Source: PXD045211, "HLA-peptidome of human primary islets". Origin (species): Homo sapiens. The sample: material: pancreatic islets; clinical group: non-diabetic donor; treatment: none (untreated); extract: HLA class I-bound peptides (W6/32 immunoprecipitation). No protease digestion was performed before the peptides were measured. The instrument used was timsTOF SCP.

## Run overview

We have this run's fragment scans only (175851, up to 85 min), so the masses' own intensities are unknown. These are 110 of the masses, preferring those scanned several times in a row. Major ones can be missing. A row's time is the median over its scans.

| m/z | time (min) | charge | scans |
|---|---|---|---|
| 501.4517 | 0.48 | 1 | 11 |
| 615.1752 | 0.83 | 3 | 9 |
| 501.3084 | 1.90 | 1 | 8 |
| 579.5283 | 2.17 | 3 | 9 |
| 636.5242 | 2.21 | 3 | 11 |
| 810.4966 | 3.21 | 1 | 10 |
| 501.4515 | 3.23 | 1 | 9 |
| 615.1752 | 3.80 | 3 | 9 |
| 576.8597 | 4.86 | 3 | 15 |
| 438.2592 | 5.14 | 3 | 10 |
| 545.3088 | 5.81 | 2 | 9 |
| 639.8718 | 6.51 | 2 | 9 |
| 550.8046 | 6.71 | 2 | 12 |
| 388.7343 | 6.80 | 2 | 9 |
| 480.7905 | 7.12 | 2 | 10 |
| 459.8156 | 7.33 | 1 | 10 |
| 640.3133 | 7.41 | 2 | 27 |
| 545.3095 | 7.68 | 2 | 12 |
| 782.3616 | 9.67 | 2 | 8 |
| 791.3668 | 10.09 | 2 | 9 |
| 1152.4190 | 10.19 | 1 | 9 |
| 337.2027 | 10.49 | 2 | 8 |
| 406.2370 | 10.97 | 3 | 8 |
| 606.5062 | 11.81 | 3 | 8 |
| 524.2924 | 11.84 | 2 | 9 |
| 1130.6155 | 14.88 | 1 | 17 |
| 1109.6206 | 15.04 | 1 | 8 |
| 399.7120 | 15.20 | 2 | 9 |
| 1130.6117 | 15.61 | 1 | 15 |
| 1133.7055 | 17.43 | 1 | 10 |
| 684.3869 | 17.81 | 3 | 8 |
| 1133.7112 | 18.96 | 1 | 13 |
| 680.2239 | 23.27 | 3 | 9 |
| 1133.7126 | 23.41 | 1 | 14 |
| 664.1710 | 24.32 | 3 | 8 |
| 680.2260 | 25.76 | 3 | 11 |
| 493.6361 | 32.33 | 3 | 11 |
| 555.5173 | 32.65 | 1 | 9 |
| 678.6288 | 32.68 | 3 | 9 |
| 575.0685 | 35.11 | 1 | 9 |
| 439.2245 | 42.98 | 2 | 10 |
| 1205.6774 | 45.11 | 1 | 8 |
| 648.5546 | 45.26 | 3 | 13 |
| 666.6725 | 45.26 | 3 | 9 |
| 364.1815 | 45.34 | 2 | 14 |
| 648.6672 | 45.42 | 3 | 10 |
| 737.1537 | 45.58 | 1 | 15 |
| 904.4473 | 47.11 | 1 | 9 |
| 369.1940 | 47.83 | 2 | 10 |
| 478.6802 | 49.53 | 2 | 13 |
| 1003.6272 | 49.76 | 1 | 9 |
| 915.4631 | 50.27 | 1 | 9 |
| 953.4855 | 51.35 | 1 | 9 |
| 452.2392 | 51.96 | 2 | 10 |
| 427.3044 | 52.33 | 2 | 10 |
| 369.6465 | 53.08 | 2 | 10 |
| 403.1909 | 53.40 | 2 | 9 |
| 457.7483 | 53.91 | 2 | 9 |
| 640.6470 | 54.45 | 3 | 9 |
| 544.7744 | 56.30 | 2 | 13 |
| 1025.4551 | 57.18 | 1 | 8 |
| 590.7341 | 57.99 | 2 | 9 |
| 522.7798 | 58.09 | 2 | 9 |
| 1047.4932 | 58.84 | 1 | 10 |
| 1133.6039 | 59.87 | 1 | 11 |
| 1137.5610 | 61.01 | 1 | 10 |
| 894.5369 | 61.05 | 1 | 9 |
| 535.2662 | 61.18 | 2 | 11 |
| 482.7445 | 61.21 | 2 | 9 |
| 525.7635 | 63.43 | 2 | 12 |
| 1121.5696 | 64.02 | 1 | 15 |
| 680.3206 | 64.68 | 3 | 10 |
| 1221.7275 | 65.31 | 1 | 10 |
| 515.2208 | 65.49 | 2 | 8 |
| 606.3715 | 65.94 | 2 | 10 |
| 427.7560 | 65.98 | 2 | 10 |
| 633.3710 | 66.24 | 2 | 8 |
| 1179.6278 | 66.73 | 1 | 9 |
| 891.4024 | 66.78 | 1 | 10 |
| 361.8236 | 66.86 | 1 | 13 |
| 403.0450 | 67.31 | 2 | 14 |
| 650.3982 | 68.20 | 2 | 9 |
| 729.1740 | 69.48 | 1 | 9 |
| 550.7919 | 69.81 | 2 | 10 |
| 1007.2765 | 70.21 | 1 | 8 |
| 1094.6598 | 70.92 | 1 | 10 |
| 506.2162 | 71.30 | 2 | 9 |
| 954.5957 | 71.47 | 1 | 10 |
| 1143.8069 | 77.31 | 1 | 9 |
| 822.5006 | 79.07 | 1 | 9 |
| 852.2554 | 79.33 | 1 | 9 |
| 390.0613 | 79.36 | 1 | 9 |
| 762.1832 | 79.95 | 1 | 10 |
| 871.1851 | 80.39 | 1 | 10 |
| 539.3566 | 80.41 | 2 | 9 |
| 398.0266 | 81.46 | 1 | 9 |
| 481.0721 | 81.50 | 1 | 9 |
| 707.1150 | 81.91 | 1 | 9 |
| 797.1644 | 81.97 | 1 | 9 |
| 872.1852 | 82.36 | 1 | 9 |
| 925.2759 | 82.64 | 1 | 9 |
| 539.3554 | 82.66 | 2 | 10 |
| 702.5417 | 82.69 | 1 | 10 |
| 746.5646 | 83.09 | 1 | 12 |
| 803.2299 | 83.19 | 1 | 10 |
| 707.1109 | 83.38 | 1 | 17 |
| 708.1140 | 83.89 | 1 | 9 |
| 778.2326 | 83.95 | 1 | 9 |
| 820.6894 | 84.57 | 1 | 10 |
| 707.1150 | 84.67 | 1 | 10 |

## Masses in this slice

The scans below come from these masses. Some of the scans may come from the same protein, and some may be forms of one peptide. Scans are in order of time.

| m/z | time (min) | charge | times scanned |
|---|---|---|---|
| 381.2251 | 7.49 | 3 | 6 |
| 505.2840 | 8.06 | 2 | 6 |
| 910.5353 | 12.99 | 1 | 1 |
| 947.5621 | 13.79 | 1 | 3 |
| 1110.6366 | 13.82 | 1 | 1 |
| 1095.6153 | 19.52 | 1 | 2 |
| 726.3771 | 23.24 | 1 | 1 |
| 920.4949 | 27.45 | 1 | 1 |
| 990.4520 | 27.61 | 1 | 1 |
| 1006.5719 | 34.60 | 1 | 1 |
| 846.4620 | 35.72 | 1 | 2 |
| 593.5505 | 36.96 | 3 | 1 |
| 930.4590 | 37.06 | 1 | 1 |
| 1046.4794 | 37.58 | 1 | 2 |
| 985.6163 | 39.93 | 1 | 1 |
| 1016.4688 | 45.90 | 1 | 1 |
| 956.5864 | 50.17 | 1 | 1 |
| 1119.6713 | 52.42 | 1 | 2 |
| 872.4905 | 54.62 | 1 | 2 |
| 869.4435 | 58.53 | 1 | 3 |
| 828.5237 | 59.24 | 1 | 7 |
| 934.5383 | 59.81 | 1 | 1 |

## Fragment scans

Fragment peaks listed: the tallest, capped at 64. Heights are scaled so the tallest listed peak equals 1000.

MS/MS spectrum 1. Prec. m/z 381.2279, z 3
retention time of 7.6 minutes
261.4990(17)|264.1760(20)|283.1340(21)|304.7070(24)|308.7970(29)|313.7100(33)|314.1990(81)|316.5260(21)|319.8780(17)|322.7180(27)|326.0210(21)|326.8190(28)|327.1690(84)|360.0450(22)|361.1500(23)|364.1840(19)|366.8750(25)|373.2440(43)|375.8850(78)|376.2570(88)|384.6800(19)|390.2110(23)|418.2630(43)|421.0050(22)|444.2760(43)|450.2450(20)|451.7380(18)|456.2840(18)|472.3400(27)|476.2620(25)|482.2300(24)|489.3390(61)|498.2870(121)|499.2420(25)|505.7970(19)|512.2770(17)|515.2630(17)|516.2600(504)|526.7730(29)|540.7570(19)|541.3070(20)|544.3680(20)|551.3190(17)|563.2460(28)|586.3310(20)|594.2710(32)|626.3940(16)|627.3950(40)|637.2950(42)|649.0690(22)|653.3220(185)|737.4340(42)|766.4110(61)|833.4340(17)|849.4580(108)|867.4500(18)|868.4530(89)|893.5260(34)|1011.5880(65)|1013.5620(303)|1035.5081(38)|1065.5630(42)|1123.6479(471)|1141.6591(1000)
Assigned peaks: 304.7070 = y5-18^2+ | 313.7100 = y5^2+ | 327.1690 = b5^2+ | 373.2440 = a3 | 376.2570 = y3 | 489.3390 = y4 | 498.2870 = b8^2+ | 499.2420 = b4-17 | 516.2600 = b4 | 626.3940 = y5 | 653.3220 = b5 | 766.4110 = b6 | 849.4580 = b7-18 | 867.4500 = b7 | 1141.6591 = prec
Suggested sequence: RMLDHLTKK, probability 0.98

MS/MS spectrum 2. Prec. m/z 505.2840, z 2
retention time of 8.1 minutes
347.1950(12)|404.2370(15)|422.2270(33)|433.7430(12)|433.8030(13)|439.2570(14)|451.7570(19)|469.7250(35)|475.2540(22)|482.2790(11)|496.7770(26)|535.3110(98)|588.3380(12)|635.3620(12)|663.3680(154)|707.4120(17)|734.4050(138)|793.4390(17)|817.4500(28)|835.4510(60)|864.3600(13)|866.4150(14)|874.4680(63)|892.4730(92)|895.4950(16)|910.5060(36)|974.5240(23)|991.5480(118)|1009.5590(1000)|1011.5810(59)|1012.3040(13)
Assigned peaks: 347.1950 = y4 | 422.2270 = b3 | 475.2540 = y5 | 496.7770 = prec-17^2+ | 535.3110 = b4 | 588.3380 = y6 | 663.3680 = b5 | 734.4050 = b6 | 817.4500 = b7-18 | 835.4510 = b7 | 874.4680 = b8-18 | 892.4730 = b8 | 1009.5590 = prec
Suggested sequence: RQHLQATGV, probability 0.99

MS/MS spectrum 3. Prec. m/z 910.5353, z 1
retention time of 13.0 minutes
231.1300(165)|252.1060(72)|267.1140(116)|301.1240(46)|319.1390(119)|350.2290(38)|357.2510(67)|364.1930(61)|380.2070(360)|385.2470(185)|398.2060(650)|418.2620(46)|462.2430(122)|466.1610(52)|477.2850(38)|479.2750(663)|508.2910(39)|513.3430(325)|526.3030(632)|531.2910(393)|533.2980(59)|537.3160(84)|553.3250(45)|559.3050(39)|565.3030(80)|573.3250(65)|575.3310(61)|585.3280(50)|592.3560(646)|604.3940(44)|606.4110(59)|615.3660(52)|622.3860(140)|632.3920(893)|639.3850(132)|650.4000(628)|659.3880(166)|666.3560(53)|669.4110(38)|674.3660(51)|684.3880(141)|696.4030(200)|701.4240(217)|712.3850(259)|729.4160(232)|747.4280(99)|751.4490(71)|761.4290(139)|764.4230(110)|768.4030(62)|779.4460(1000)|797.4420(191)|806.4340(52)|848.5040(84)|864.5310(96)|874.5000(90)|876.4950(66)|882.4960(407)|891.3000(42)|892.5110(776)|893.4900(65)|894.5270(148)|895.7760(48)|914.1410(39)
Assigned peaks: 267.1140 = HE internal | 357.2510 = a4 | 385.2470 = b4 | 398.2060 = y3 | 508.2910 = y4-18 | 513.3430 = b5 | 526.3030 = y4 | 632.3920 = b6-18 | 639.3850 = y5 | 650.4000 = b6 | 696.4030 = y6 | 751.4490 = a7 | 761.4290 = b7-18 | 779.4460 = b7
Suggested sequence: LTGIKHEL, probability 0.98

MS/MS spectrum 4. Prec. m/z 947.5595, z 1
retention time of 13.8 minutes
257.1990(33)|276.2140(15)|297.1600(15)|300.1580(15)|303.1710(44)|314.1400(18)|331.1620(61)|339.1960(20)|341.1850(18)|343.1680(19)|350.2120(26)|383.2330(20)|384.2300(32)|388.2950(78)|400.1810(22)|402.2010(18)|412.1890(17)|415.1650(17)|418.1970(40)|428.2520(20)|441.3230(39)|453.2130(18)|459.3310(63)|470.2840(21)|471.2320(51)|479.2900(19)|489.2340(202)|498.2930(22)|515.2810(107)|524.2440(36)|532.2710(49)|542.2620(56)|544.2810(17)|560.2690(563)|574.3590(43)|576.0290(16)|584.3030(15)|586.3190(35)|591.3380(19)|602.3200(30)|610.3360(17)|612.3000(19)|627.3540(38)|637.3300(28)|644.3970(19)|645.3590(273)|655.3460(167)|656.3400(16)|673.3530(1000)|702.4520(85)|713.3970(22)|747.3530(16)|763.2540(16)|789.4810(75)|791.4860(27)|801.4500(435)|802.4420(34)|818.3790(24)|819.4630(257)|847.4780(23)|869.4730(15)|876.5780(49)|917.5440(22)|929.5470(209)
Assigned peaks: 257.1990 = y2-18 | 300.1580 = DAI internal | 303.1710 = SSK internal | 331.1620 = SKD internal | 388.2950 = y3 | 402.2010 = SKDA internal | 418.1970 = SSKD internal | 428.2520 = KDAI internal | 441.3230 = y4-18 | 459.3310 = y4 | 489.2340 = b5 | 532.2710 = a6 | 542.2620 = b6-18 | 560.2690 = b6 | 574.3590 = y5 | 645.3590 = a7 | 655.3460 = b7-18 | 656.3400 = b7-18 13C | 673.3530 = b7 | 702.4520 = y6 | 789.4810 = y7 | 801.4500 = b8 | 802.4420 = b8 13C | 929.5470 = prec-18
Suggested sequence: ASSKDAIKK, probability 0.99

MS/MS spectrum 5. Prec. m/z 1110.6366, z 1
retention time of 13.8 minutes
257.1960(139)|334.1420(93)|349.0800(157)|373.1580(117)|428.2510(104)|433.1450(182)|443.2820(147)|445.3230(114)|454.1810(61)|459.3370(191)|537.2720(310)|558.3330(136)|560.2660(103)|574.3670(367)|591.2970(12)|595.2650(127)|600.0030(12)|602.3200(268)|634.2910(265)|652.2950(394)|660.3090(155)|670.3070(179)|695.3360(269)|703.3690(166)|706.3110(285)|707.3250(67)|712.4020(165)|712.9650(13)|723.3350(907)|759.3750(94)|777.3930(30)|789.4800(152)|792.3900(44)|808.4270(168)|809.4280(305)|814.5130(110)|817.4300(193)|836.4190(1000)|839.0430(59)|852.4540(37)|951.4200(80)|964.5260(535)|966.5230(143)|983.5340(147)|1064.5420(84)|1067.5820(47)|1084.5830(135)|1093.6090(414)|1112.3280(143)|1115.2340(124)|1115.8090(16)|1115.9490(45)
Against scan 4, the neutral mass is about 163.08 Da heavier. Recurring here: that scan's y4, y5 and y7. Shifted by that mass: that scan's b6 to 723.3350 (b7 here), b7 to 836.4190 (b8 here), b8 to 964.5260 (b9 here).
Assigned peaks: 257.1960 = y2-18 | 428.2510 = KDAI internal | 459.3370 = y4 | 537.2720 = b5 | 574.3670 = y5 | 634.2910 = b6-18 | 652.2950 = b6 | 695.3360 = a7 | 706.3110 = b7-17 | 707.3250 = b7-17 13C | 723.3350 = b7 | 789.4800 = y7 | 808.4270 = a8 | 836.4190 = b8 | 964.5260 = b9 | 1093.6090 = prec-17
Suggested sequence: YASSKDAIKK, probability 0.99

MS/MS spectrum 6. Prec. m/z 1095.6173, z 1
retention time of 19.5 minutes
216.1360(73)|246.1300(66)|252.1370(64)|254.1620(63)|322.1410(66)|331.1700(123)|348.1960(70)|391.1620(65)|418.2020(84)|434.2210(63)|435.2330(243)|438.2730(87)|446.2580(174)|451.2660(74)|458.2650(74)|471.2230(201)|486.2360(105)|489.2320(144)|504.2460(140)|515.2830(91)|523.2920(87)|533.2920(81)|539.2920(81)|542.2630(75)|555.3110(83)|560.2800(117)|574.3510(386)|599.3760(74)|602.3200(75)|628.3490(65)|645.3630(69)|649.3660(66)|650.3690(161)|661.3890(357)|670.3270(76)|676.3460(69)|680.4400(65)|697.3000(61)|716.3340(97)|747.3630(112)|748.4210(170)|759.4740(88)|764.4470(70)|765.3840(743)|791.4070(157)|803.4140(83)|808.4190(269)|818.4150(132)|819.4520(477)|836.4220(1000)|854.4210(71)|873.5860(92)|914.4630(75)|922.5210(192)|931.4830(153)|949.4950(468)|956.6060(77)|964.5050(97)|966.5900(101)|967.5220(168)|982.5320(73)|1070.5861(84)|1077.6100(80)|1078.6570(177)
Assigned peaks: 216.1360 = SK internal | 322.1410 = YAS internal | 348.1960 = b3 | 418.2020 = SSKD internal | 435.2330 = b4 | 446.2580 = y4 | 504.2460 = b5-18 | 574.3510 = y5 | 650.3690 = b6 | 661.3890 = y6 | 747.3630 = b7-18 | 748.4210 = y7 | 765.3840 = b7 | 808.4190 = a8 | 818.4150 = b8-18 | 819.4520 = y8 | 836.4220 = b8 | 931.4830 = b9-18 | 949.4950 = b9 | 964.5050 = y9-18 | 982.5320 = y9 | 1077.6100 = prec-18
Suggested sequence: IYASSKDAIK, probability 0.99

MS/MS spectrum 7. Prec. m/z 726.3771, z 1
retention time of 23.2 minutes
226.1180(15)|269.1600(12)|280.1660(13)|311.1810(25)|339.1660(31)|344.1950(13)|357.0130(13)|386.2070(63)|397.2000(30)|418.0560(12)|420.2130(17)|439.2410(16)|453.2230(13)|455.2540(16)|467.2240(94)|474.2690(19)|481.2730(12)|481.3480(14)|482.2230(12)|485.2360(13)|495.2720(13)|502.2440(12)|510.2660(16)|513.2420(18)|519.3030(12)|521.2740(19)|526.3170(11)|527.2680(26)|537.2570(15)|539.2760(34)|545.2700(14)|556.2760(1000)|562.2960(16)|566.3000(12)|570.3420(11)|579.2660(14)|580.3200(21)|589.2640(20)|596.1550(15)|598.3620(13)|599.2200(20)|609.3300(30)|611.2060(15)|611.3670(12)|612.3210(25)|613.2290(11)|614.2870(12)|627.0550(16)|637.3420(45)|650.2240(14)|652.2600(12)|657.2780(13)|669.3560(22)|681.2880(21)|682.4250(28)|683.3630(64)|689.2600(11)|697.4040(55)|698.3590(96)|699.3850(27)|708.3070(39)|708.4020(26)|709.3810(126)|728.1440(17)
Assigned peaks: 226.1180 = y3-18 | 311.1810 = b4-18 | 339.1660 = SGPP internal | 386.2070 = b5 | 467.2240 = y6-18 | 485.2360 = y6 | 556.2760 = y7 | 562.2960 = b7-18 | 580.3200 = b7 | 637.3420 = b8 | 669.3560 = y8 | 709.3810 = prec-17
Suggested sequence: GLASGPPGA, probability 0.60; alternatively LGAPGPSGA, probability 0.30
Different peptides fit this precursor.

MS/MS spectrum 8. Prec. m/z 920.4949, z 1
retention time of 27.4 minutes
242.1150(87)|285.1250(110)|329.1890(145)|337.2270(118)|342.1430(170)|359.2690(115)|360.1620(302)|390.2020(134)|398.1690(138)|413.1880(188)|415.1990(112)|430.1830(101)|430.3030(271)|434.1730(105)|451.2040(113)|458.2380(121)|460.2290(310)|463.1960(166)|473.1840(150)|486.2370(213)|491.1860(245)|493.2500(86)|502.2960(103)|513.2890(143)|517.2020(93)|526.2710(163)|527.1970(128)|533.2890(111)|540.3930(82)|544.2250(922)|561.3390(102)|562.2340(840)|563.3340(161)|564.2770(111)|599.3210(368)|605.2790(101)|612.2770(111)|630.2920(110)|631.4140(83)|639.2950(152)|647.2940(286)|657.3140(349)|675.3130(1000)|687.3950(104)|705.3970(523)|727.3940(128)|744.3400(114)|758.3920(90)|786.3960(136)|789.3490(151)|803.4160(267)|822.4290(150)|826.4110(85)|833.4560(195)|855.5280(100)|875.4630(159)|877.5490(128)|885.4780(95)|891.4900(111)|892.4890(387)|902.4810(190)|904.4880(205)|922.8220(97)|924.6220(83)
Assigned peaks: 342.1430 = b4-18 | 359.2690 = y3 | 360.1620 = b4 | 430.3030 = y4 | 463.1960 = a5 | 473.1840 = b5-18 | 491.1860 = b5 | 544.2250 = b6-18 | 561.3390 = y5 | 562.2340 = b6 | 657.3140 = b7-18 | 675.3130 = b7 | 687.3950 = y7-18 | 705.3970 = y7 | 786.3960 = b8-17 | 803.4160 = b8 | 833.4560 = y8 | 902.4810 = prec-18
Suggested sequence: SQSGMALKV, probability 0.99

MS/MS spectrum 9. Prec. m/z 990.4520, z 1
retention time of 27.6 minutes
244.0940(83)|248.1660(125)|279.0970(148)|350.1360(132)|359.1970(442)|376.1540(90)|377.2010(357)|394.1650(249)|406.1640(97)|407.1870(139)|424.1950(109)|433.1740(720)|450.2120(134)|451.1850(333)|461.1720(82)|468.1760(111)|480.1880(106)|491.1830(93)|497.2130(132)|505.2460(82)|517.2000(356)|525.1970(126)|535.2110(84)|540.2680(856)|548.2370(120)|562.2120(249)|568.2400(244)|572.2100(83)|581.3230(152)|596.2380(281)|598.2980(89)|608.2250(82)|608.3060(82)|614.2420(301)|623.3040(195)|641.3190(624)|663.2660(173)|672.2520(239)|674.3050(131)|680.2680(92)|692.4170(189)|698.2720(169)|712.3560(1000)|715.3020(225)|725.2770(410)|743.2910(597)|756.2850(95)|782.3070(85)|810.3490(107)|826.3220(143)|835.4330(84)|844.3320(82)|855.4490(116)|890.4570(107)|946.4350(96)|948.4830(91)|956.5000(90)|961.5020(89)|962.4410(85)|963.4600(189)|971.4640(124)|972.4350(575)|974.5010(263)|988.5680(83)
Assigned peaks: 248.1660 = y2 | 279.0970 = b2 | 350.1360 = b3 | 359.1970 = y3-18 | 376.1540 = TYE-18 internal | 377.2010 = y3 | 394.1650 = TYE internal | 433.1740 = b4-18 | 451.1850 = b4 | 540.2680 = y4 | 596.2380 = b5-18 | 614.2420 = b5 | 623.3040 = y5-18 | 641.3190 = y5 | 712.3560 = y6 | 715.3020 = a6 | 725.2770 = b6-18 | 743.2910 = b6 | 810.3490 = y7-17 | 826.3220 = b7-18 | 844.3320 = b7 | 972.4350 = prec-18
Suggested sequence: YDATYETK, probability 0.99

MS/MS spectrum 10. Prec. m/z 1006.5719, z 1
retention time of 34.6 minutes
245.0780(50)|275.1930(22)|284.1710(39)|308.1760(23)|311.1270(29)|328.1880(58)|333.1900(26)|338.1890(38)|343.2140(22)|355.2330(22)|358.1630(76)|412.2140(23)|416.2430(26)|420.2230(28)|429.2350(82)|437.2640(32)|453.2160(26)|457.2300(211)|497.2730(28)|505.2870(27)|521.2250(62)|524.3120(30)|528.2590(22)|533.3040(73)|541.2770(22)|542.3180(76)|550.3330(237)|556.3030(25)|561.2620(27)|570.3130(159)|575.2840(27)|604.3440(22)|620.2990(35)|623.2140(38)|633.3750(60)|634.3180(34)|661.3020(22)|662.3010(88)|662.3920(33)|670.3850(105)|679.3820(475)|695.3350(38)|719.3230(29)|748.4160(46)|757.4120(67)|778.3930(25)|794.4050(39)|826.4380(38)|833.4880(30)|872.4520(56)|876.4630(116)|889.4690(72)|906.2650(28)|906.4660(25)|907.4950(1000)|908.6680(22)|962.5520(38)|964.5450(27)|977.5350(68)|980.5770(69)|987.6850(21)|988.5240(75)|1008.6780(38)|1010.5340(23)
Assigned peaks: 245.0780 = DE internal | 328.1880 = b3 | 358.1630 = IDE internal | 429.2350 = a4 | 437.2640 = y3 | 457.2300 = b4 | 521.2250 = DEIY internal | 533.3040 = y4-17 | 542.3180 = a5 | 550.3330 = y4 | 570.3130 = b5 | 679.3820 = y5 | 794.4050 = y6 | 872.4520 = b7-17 | 889.4690 = b7 | 907.4950 = y7 | 988.5240 = prec-18
Suggested sequence: VIDEIYRV, probability 0.85; alternatively VLDELYRV, probability 0.10
These differ only by I and L, which have the same mass.

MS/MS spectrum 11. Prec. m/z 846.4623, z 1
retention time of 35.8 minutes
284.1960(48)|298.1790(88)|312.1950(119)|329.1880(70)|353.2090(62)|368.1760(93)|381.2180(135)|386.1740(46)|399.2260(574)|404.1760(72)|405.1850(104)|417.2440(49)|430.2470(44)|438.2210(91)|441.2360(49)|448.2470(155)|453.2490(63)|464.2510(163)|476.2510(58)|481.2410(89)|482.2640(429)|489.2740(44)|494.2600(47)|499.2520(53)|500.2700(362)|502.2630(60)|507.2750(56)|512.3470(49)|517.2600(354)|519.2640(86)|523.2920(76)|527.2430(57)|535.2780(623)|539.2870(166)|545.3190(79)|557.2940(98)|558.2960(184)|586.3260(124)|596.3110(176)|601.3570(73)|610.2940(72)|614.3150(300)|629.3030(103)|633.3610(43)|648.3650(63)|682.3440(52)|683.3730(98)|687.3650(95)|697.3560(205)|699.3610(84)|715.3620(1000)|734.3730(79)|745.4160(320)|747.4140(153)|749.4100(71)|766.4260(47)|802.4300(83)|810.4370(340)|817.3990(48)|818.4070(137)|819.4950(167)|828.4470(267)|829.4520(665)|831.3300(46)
Assigned peaks: 284.1960 = a3 | 298.1790 = PLS internal | 312.1950 = b3 | 329.1880 = y4-18 | 381.2180 = b4-18 | 399.2260 = b4 | 430.2470 = y5-18 | 448.2470 = y5 | 482.2640 = b5-18 | 500.2700 = b5 | 517.2600 = y6-18 | 535.2780 = y6 | 539.2870 = b6-18 | 557.2940 = b6 | 586.3260 = a7 | 596.3110 = b7-18 | 614.3150 = b7 | 648.3650 = y7 | 687.3650 = a8 | 697.3560 = b8-18 | 715.3620 = b8 | 745.4160 = y8 | 828.4470 = prec-18 | 829.4520 = prec-17
Suggested sequence: TPLSTGGTL, probability 0.99

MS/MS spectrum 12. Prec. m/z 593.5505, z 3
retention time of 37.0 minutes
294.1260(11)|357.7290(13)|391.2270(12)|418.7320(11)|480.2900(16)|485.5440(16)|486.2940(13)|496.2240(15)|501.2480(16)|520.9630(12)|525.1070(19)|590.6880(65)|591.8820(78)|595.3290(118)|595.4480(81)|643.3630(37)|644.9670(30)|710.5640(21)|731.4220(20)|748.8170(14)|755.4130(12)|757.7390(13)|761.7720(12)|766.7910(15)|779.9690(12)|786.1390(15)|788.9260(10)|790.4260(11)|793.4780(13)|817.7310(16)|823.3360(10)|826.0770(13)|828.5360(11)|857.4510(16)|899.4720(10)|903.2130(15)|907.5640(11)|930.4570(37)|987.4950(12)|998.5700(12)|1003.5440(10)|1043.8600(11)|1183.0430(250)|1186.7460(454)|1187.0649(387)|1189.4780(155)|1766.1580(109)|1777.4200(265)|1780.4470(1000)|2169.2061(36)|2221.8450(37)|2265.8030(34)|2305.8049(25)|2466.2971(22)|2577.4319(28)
Assigned peaks: no assignments
Suggested sequence: unassigned

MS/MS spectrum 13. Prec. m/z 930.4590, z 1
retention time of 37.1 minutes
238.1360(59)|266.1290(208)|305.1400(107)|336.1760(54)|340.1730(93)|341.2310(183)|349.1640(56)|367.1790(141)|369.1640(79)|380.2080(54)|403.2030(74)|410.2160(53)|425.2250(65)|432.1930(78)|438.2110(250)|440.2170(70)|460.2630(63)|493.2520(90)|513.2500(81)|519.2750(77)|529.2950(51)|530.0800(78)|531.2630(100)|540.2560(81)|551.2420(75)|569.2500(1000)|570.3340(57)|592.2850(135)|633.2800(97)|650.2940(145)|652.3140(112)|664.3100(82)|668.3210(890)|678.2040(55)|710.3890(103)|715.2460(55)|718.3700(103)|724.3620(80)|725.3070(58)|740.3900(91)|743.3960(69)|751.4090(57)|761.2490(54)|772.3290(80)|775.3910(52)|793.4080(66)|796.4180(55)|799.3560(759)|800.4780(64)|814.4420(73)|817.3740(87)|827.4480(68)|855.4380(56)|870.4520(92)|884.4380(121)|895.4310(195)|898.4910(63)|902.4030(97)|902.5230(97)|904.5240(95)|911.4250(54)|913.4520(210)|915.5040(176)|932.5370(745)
Assigned peaks: 238.1360 = a2 | 266.1290 = b2 | 367.1790 = b3 | 403.2030 = TAMV internal | 410.2160 = a4 | 432.1930 = QTAM internal | 438.2110 = b4 | 493.2520 = y4 | 551.2420 = b5-18 | 569.2500 = b5 | 650.2940 = b6-18 | 668.3210 = b6 | 775.3910 = y7-18 | 793.4080 = y7 | 799.3560 = b7 | 913.4520 = prec-17
Suggested sequence: HQTAMVMI, probability 0.99

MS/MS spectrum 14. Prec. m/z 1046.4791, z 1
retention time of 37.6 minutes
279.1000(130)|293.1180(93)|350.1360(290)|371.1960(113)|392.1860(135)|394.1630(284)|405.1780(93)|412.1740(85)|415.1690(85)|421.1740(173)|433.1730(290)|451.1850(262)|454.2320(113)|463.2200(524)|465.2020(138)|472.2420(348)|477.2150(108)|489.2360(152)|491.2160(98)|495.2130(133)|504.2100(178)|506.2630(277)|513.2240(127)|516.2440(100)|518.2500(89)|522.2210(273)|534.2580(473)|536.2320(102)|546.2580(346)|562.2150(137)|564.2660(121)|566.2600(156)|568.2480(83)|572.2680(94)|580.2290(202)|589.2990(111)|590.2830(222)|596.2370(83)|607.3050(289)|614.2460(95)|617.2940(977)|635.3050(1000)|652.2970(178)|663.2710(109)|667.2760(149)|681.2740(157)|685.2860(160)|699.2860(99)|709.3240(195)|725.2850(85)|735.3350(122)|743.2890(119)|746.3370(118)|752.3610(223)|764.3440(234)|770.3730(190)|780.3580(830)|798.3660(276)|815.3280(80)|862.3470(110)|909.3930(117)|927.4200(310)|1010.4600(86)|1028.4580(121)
Assigned peaks: 279.1000 = YD internal | 293.1180 = YE internal | 350.1360 = YDA internal | 392.1860 = LYD internal | 394.1630 = y3-18 | 412.1740 = y3 | 451.1850 = YDAT internal | 463.2200 = b4 | 465.2020 = ATYE internal | 495.2130 = y4-18 | 506.2630 = a5 | 513.2240 = y4 | 516.2440 = b5-18 | 534.2580 = b5 | 607.3050 = a6 | 617.2940 = b6-18 | 635.3050 = b6 | 681.2740 = y6-18 | 699.2860 = y6 | 770.3730 = a7 | 780.3580 = b7-18 | 798.3660 = b7 | 862.3470 = y7 | 909.3930 = b8-18 | 927.4200 = b8 | 1028.4580 = prec-18
Suggested sequence: ALYDATYET, probability 0.99

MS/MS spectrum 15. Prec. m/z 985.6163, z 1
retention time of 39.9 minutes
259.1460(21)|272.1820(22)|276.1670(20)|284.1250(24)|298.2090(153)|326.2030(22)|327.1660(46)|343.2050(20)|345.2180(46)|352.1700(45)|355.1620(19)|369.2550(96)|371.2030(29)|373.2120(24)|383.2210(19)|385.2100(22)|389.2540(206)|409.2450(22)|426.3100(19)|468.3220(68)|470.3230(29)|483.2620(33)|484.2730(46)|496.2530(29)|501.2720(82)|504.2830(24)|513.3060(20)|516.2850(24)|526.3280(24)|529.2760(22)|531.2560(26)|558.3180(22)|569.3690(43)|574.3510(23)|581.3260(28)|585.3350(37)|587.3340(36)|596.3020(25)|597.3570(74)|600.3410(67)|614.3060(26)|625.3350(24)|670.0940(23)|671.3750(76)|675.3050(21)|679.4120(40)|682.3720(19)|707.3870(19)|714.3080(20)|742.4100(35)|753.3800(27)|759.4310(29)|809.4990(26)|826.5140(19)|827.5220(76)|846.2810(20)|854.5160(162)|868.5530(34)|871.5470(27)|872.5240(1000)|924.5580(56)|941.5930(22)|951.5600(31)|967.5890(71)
Assigned peaks: 298.2090 = b3 | 369.2550 = b4 | 389.2540 = y3 | 468.3220 = b5 | 501.2720 = y4-17 | 569.3690 = a6 | 597.3570 = b6 | 600.3410 = y5-17 | 671.3750 = y6-17 | 742.4100 = y7-17 | 759.4310 = y7 | 826.5140 = a8 | 854.5160 = b8 | 872.5240 = y8 | 967.5890 = prec-18
Suggested sequence: ILAAVETRL, probability 0.99

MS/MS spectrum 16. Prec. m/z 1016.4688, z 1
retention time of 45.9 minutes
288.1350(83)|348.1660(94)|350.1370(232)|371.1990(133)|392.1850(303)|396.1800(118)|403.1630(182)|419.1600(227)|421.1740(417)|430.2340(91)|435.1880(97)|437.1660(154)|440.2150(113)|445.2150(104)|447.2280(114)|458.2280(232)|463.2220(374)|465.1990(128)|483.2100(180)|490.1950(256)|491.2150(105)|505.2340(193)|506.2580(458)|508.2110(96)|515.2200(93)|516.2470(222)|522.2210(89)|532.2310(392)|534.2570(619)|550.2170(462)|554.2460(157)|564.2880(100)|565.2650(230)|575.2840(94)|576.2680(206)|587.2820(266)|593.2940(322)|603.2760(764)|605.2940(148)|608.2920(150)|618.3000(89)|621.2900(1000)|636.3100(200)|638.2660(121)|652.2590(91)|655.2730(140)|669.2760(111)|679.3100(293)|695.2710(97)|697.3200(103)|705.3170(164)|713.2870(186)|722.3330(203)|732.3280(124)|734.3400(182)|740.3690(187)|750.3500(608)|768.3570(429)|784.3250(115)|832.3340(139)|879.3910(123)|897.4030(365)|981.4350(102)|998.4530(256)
Assigned peaks: 350.1370 = YDA internal | 392.1850 = LYD internal | 396.1800 = y3 | 421.1740 = DASF internal | 435.1880 = ASFE internal | 437.1660 = YDAS internal | 445.2150 = b4-18 | 463.2220 = b4 | 465.1990 = y4-18 | 483.2100 = y4 | 506.2580 = a5 | 516.2470 = b5-18 | 534.2570 = b5 | 554.2460 = y5 | 593.2940 = a6 | 603.2760 = b6-18 | 621.2900 = b6 | 669.2760 = y6 | 740.3690 = a7 | 750.3500 = b7-18 | 768.3570 = b7 | 832.3340 = y7 | 879.3910 = b8-18 | 897.4030 = b8 | 998.4530 = prec-18
Suggested sequence: ALYDASFET, probability 0.99

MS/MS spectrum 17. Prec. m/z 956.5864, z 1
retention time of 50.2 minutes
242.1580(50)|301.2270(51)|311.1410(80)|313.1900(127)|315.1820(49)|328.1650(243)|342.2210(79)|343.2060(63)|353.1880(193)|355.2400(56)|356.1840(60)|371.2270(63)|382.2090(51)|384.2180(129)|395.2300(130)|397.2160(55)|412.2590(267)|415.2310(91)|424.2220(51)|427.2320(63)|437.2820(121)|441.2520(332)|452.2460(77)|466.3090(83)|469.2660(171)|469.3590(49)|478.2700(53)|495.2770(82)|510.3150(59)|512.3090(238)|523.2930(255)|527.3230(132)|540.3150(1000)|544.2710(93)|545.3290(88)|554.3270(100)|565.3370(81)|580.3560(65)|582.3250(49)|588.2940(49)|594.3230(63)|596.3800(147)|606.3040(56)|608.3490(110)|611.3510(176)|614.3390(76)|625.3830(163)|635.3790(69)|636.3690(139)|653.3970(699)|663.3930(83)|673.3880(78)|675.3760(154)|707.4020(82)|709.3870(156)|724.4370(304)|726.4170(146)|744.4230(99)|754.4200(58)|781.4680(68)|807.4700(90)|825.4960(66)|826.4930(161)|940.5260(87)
Assigned peaks: 313.1900 = LAQ internal | 328.1650 = AQQ internal | 395.2300 = b4-17 | 412.2590 = b4 | 441.2520 = LAQQ internal | 523.2930 = b5-17 | 527.3230 = y5-18 | 540.3150 = b5 | 545.3290 = y5 | 635.3790 = b6-18 | 636.3690 = b6-17 | 653.3970 = b6 | 673.3880 = y6 | 707.4020 = b7-17 | 724.4370 = b7 | 726.4170 = y7-18 | 744.4230 = y7 | 807.4700 = b8-18
Suggested sequence: VLAQQIATL, probability 0.99

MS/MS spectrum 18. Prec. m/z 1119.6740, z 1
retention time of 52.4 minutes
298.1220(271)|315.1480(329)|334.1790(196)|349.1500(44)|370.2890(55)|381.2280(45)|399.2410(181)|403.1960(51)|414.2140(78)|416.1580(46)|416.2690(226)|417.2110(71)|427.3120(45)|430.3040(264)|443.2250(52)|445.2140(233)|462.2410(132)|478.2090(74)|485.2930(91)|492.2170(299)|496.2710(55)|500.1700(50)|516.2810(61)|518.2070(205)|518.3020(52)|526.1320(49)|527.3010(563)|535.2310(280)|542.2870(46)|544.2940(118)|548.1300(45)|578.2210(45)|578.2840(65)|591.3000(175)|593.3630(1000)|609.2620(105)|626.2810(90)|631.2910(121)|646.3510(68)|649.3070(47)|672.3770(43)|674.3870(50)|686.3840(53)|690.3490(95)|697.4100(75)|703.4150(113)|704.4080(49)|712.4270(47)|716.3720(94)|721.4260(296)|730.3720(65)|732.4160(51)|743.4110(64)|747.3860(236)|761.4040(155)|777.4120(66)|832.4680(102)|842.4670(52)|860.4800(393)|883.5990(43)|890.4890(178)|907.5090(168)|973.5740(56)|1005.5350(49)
Assigned peaks: 315.1480 = WQ internal | 334.1790 = YGL internal | 349.1500 = QYG internal | 399.2410 = b3 | 430.3040 = y4 | 462.2410 = QYGL internal | 478.2090 = WQY internal | 527.3010 = b4 | 535.2310 = WQYG internal | 591.3000 = IWQY internal | 593.3630 = y5 | 704.4080 = y6-17 | 721.4260 = y6 | 747.3860 = b6 | 832.4680 = a7 | 842.4670 = b7-18 | 860.4800 = b7 | 890.4890 = y7-17 | 907.5090 = y7
Suggested sequence: VIWQYGLLK, probability 0.99

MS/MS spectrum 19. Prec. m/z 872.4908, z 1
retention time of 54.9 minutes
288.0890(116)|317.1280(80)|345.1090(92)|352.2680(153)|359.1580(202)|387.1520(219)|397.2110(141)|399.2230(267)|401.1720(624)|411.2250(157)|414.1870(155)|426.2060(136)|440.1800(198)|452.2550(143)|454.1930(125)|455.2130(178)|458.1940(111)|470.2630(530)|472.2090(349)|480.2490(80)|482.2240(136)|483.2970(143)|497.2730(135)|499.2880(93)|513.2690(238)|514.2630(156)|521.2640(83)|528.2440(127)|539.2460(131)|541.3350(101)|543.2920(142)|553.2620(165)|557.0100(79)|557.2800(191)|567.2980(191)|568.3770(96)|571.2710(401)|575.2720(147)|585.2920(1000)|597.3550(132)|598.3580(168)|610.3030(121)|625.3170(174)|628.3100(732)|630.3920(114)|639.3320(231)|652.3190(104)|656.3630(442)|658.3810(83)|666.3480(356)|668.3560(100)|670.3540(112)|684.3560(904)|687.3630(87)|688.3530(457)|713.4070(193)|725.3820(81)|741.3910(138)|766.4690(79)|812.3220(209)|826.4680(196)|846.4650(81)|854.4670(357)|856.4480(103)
Assigned peaks: 288.0890 = GDD internal | 387.1520 = GDDV internal | 399.2230 = LIGD internal | 401.1720 = IGDD internal | 452.2550 = b5-18 | 470.2630 = b5 | 575.2720 = y6 | 585.2920 = b6 | 656.3630 = a7 | 666.3480 = b7-18 | 670.3540 = y7-18 | 684.3560 = b7 | 688.3530 = y7 | 741.3910 = b8 | 854.4670 = prec-18
Suggested sequence: ALIGDDVGL, probability 0.99

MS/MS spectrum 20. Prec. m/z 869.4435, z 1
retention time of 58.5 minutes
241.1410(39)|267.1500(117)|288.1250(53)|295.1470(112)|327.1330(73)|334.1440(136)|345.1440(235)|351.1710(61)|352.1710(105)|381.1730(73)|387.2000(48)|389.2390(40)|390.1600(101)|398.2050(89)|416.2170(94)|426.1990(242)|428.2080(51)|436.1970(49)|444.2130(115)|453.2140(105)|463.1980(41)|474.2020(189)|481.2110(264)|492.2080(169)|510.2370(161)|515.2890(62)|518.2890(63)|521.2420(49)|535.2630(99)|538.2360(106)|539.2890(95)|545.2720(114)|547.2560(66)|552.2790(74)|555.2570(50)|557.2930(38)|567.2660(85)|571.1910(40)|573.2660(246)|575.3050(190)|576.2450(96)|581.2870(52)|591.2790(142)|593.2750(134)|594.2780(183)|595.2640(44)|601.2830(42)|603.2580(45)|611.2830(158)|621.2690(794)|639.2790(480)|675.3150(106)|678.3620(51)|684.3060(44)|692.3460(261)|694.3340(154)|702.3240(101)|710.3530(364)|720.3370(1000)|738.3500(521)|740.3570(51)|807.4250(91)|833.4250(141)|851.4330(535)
Assigned peaks: 267.1500 = a2 | 288.1250 = EGT internal | 295.1470 = b2 | 334.1440 = FGE internal | 345.1440 = GEGT internal | 352.1710 = b3 | 389.2390 = y4 | 453.2140 = a4 | 463.1980 = b4-18 | 481.2110 = b4 | 510.2370 = a5 | 518.2890 = y5 | 538.2360 = b5 | 557.2930 = y6-18 | 575.3050 = y6 | 611.2830 = a6 | 621.2690 = b6-18 | 639.2790 = b6 | 710.3530 = a7 | 720.3370 = b7-18 | 738.3500 = b7 | 851.4330 = prec-18
Suggested sequence: FFGEGTVL, probability 0.99

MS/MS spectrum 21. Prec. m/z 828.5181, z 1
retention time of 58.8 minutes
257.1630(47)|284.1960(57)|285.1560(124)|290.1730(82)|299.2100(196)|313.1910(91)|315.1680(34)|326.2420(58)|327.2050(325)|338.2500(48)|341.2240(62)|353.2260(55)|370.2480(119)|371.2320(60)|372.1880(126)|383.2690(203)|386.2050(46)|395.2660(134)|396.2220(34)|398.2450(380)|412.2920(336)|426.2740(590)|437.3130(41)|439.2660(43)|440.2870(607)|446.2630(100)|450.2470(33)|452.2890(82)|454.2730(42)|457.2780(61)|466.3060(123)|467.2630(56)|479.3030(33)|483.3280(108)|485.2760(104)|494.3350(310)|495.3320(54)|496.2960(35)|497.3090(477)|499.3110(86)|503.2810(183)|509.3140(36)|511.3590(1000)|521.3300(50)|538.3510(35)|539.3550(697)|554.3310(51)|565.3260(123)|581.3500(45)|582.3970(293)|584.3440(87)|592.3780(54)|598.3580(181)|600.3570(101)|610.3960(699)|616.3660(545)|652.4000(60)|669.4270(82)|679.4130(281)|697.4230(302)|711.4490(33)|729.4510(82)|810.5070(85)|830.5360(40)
Assigned peaks: 284.1960 = LLG internal | 285.1560 = GGVA internal | 290.1730 = y3 | 315.1680 = GVAS internal | 326.2420 = b3 | 327.2050 = LGGV internal | 341.2240 = LLGG internal | 371.2320 = y4-18 | 383.2690 = b4 | 412.2920 = a5 | 440.2870 = b5 | 446.2630 = y5 | 485.2760 = y6-18 | 503.2810 = y6 | 511.3590 = a6 | 539.3550 = b6 | 582.3970 = a7 | 592.3780 = b7-18 | 598.3580 = y7-18 | 610.3960 = b7 | 616.3660 = y7 | 669.4270 = a8 | 679.4130 = b8-18 | 697.4230 = b8 | 711.4490 = y8-18 | 729.4510 = y8 | 810.5070 = prec-18
Suggested sequence: VLLGGVASL, probability 0.98

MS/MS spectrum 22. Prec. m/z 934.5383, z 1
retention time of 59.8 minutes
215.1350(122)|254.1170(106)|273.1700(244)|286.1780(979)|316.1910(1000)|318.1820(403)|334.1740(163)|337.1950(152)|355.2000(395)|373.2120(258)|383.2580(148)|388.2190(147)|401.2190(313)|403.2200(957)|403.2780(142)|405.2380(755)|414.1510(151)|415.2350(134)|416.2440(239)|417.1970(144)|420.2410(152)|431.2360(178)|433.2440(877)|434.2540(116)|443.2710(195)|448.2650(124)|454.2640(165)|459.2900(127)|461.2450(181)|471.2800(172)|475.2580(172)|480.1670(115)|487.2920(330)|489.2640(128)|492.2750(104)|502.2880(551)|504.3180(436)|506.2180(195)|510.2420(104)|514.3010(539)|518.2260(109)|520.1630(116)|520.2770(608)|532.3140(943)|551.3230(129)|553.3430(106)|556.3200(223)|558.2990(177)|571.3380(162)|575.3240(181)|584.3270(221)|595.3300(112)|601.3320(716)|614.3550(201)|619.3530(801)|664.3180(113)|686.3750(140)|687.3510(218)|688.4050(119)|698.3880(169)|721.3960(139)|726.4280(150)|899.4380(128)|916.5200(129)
Assigned peaks: 215.1350 = b2 | 286.1780 = b3 | 316.1910 = y3 | 318.1820 = AFV internal | 334.1740 = FVS internal | 403.2200 = y4 | 415.2350 = b4-18 | 431.2360 = FVSP internal | 433.2440 = b4 | 434.2540 = b4 13C | 502.2880 = y5 | 504.3180 = a5 | 514.3010 = b5-18 | 532.3140 = b5 | 601.3320 = b6-18 | 619.3530 = b6 | 698.3880 = b7-18 | 916.5200 = prec-18
Suggested sequence: TLAFVSPSL, probability 0.99

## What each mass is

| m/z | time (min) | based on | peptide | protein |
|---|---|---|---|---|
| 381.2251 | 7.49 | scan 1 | RMLDHLTKK | PPFIA1 (or a close relative) |
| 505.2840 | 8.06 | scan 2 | RQHLQATGV | CUL3 |
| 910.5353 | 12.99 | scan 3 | LTGIKHEL | CFL1 |
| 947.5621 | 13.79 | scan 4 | ASSKDAIKK | CFL1 (or a close relative) |
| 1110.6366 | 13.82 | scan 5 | YASSKDAIKK | CFL1 (or a close relative) |
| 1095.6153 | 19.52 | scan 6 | IYASSKDAIK | CFL1 (or a close relative) |
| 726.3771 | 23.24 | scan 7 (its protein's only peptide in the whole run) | GLASGPPGA (uncertain) | CSF2RB, if the peptide is right (rests on one peptide) |
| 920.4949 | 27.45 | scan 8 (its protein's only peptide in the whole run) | SQSGMALKV | RAI2 (rests on one peptide) |
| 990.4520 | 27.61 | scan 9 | YDATYETK | CFL1 (or a close relative) |
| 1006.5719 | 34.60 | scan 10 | VIDEIYRV | FBXO28 (or a close relative) |
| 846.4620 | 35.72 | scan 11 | TPLSTGGTL | GATAD2A |
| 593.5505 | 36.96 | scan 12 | unknown | - |
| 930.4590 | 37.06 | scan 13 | HQTAMVMI | CUL3 |
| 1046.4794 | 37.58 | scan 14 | ALYDATYET | CFL1 (or a close relative) |
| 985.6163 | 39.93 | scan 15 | ILAAVETRL | FBXO28 |
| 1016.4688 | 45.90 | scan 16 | ALYDASFET | DSTN |
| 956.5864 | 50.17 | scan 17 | VLAQQIATL | STXBP2 |
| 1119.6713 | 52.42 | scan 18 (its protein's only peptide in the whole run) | VIWQYGLLK | LANCL1 (rests on one peptide) |
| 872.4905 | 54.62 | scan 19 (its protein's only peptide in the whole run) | ALIGDDVGL | NCBP3 (rests on one peptide) |
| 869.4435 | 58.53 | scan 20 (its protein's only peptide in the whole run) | FFGEGTVL | NT5C2 (rests on one peptide) |
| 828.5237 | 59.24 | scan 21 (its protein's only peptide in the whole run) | VLLGGVASL | CUTA (rests on one peptide) |
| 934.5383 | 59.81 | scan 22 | TLAFVSPSL | GATAD2A |

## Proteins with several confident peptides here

- Scans 2 and 13: 2 peptides of Cullin-3 (CUL3, Q13618). These scans cover residues 112-119 and 488-496 of its 768 residues.
- Scans 3, 4, 5, 6, 9 and 14: 6 peptides of Cofilin-1 (CFL1, P23528). These scans cover residues 83-92, 116-126 and 128-135 of its 166 residues. 5 of the peptides could also come from a close relative.
- Scans 10 and 15: 2 peptides of F-box only protein 28 (FBXO28, Q9NVF7). These scans cover residues 142-150 and 173-180 of its 368 residues. 1 of the peptides could also come from a close relative.
- Scans 11 and 22: 2 peptides of Transcriptional repressor p66-alpha (GATAD2A, Q86YP4). These scans cover residues 586-601 of its 633 residues.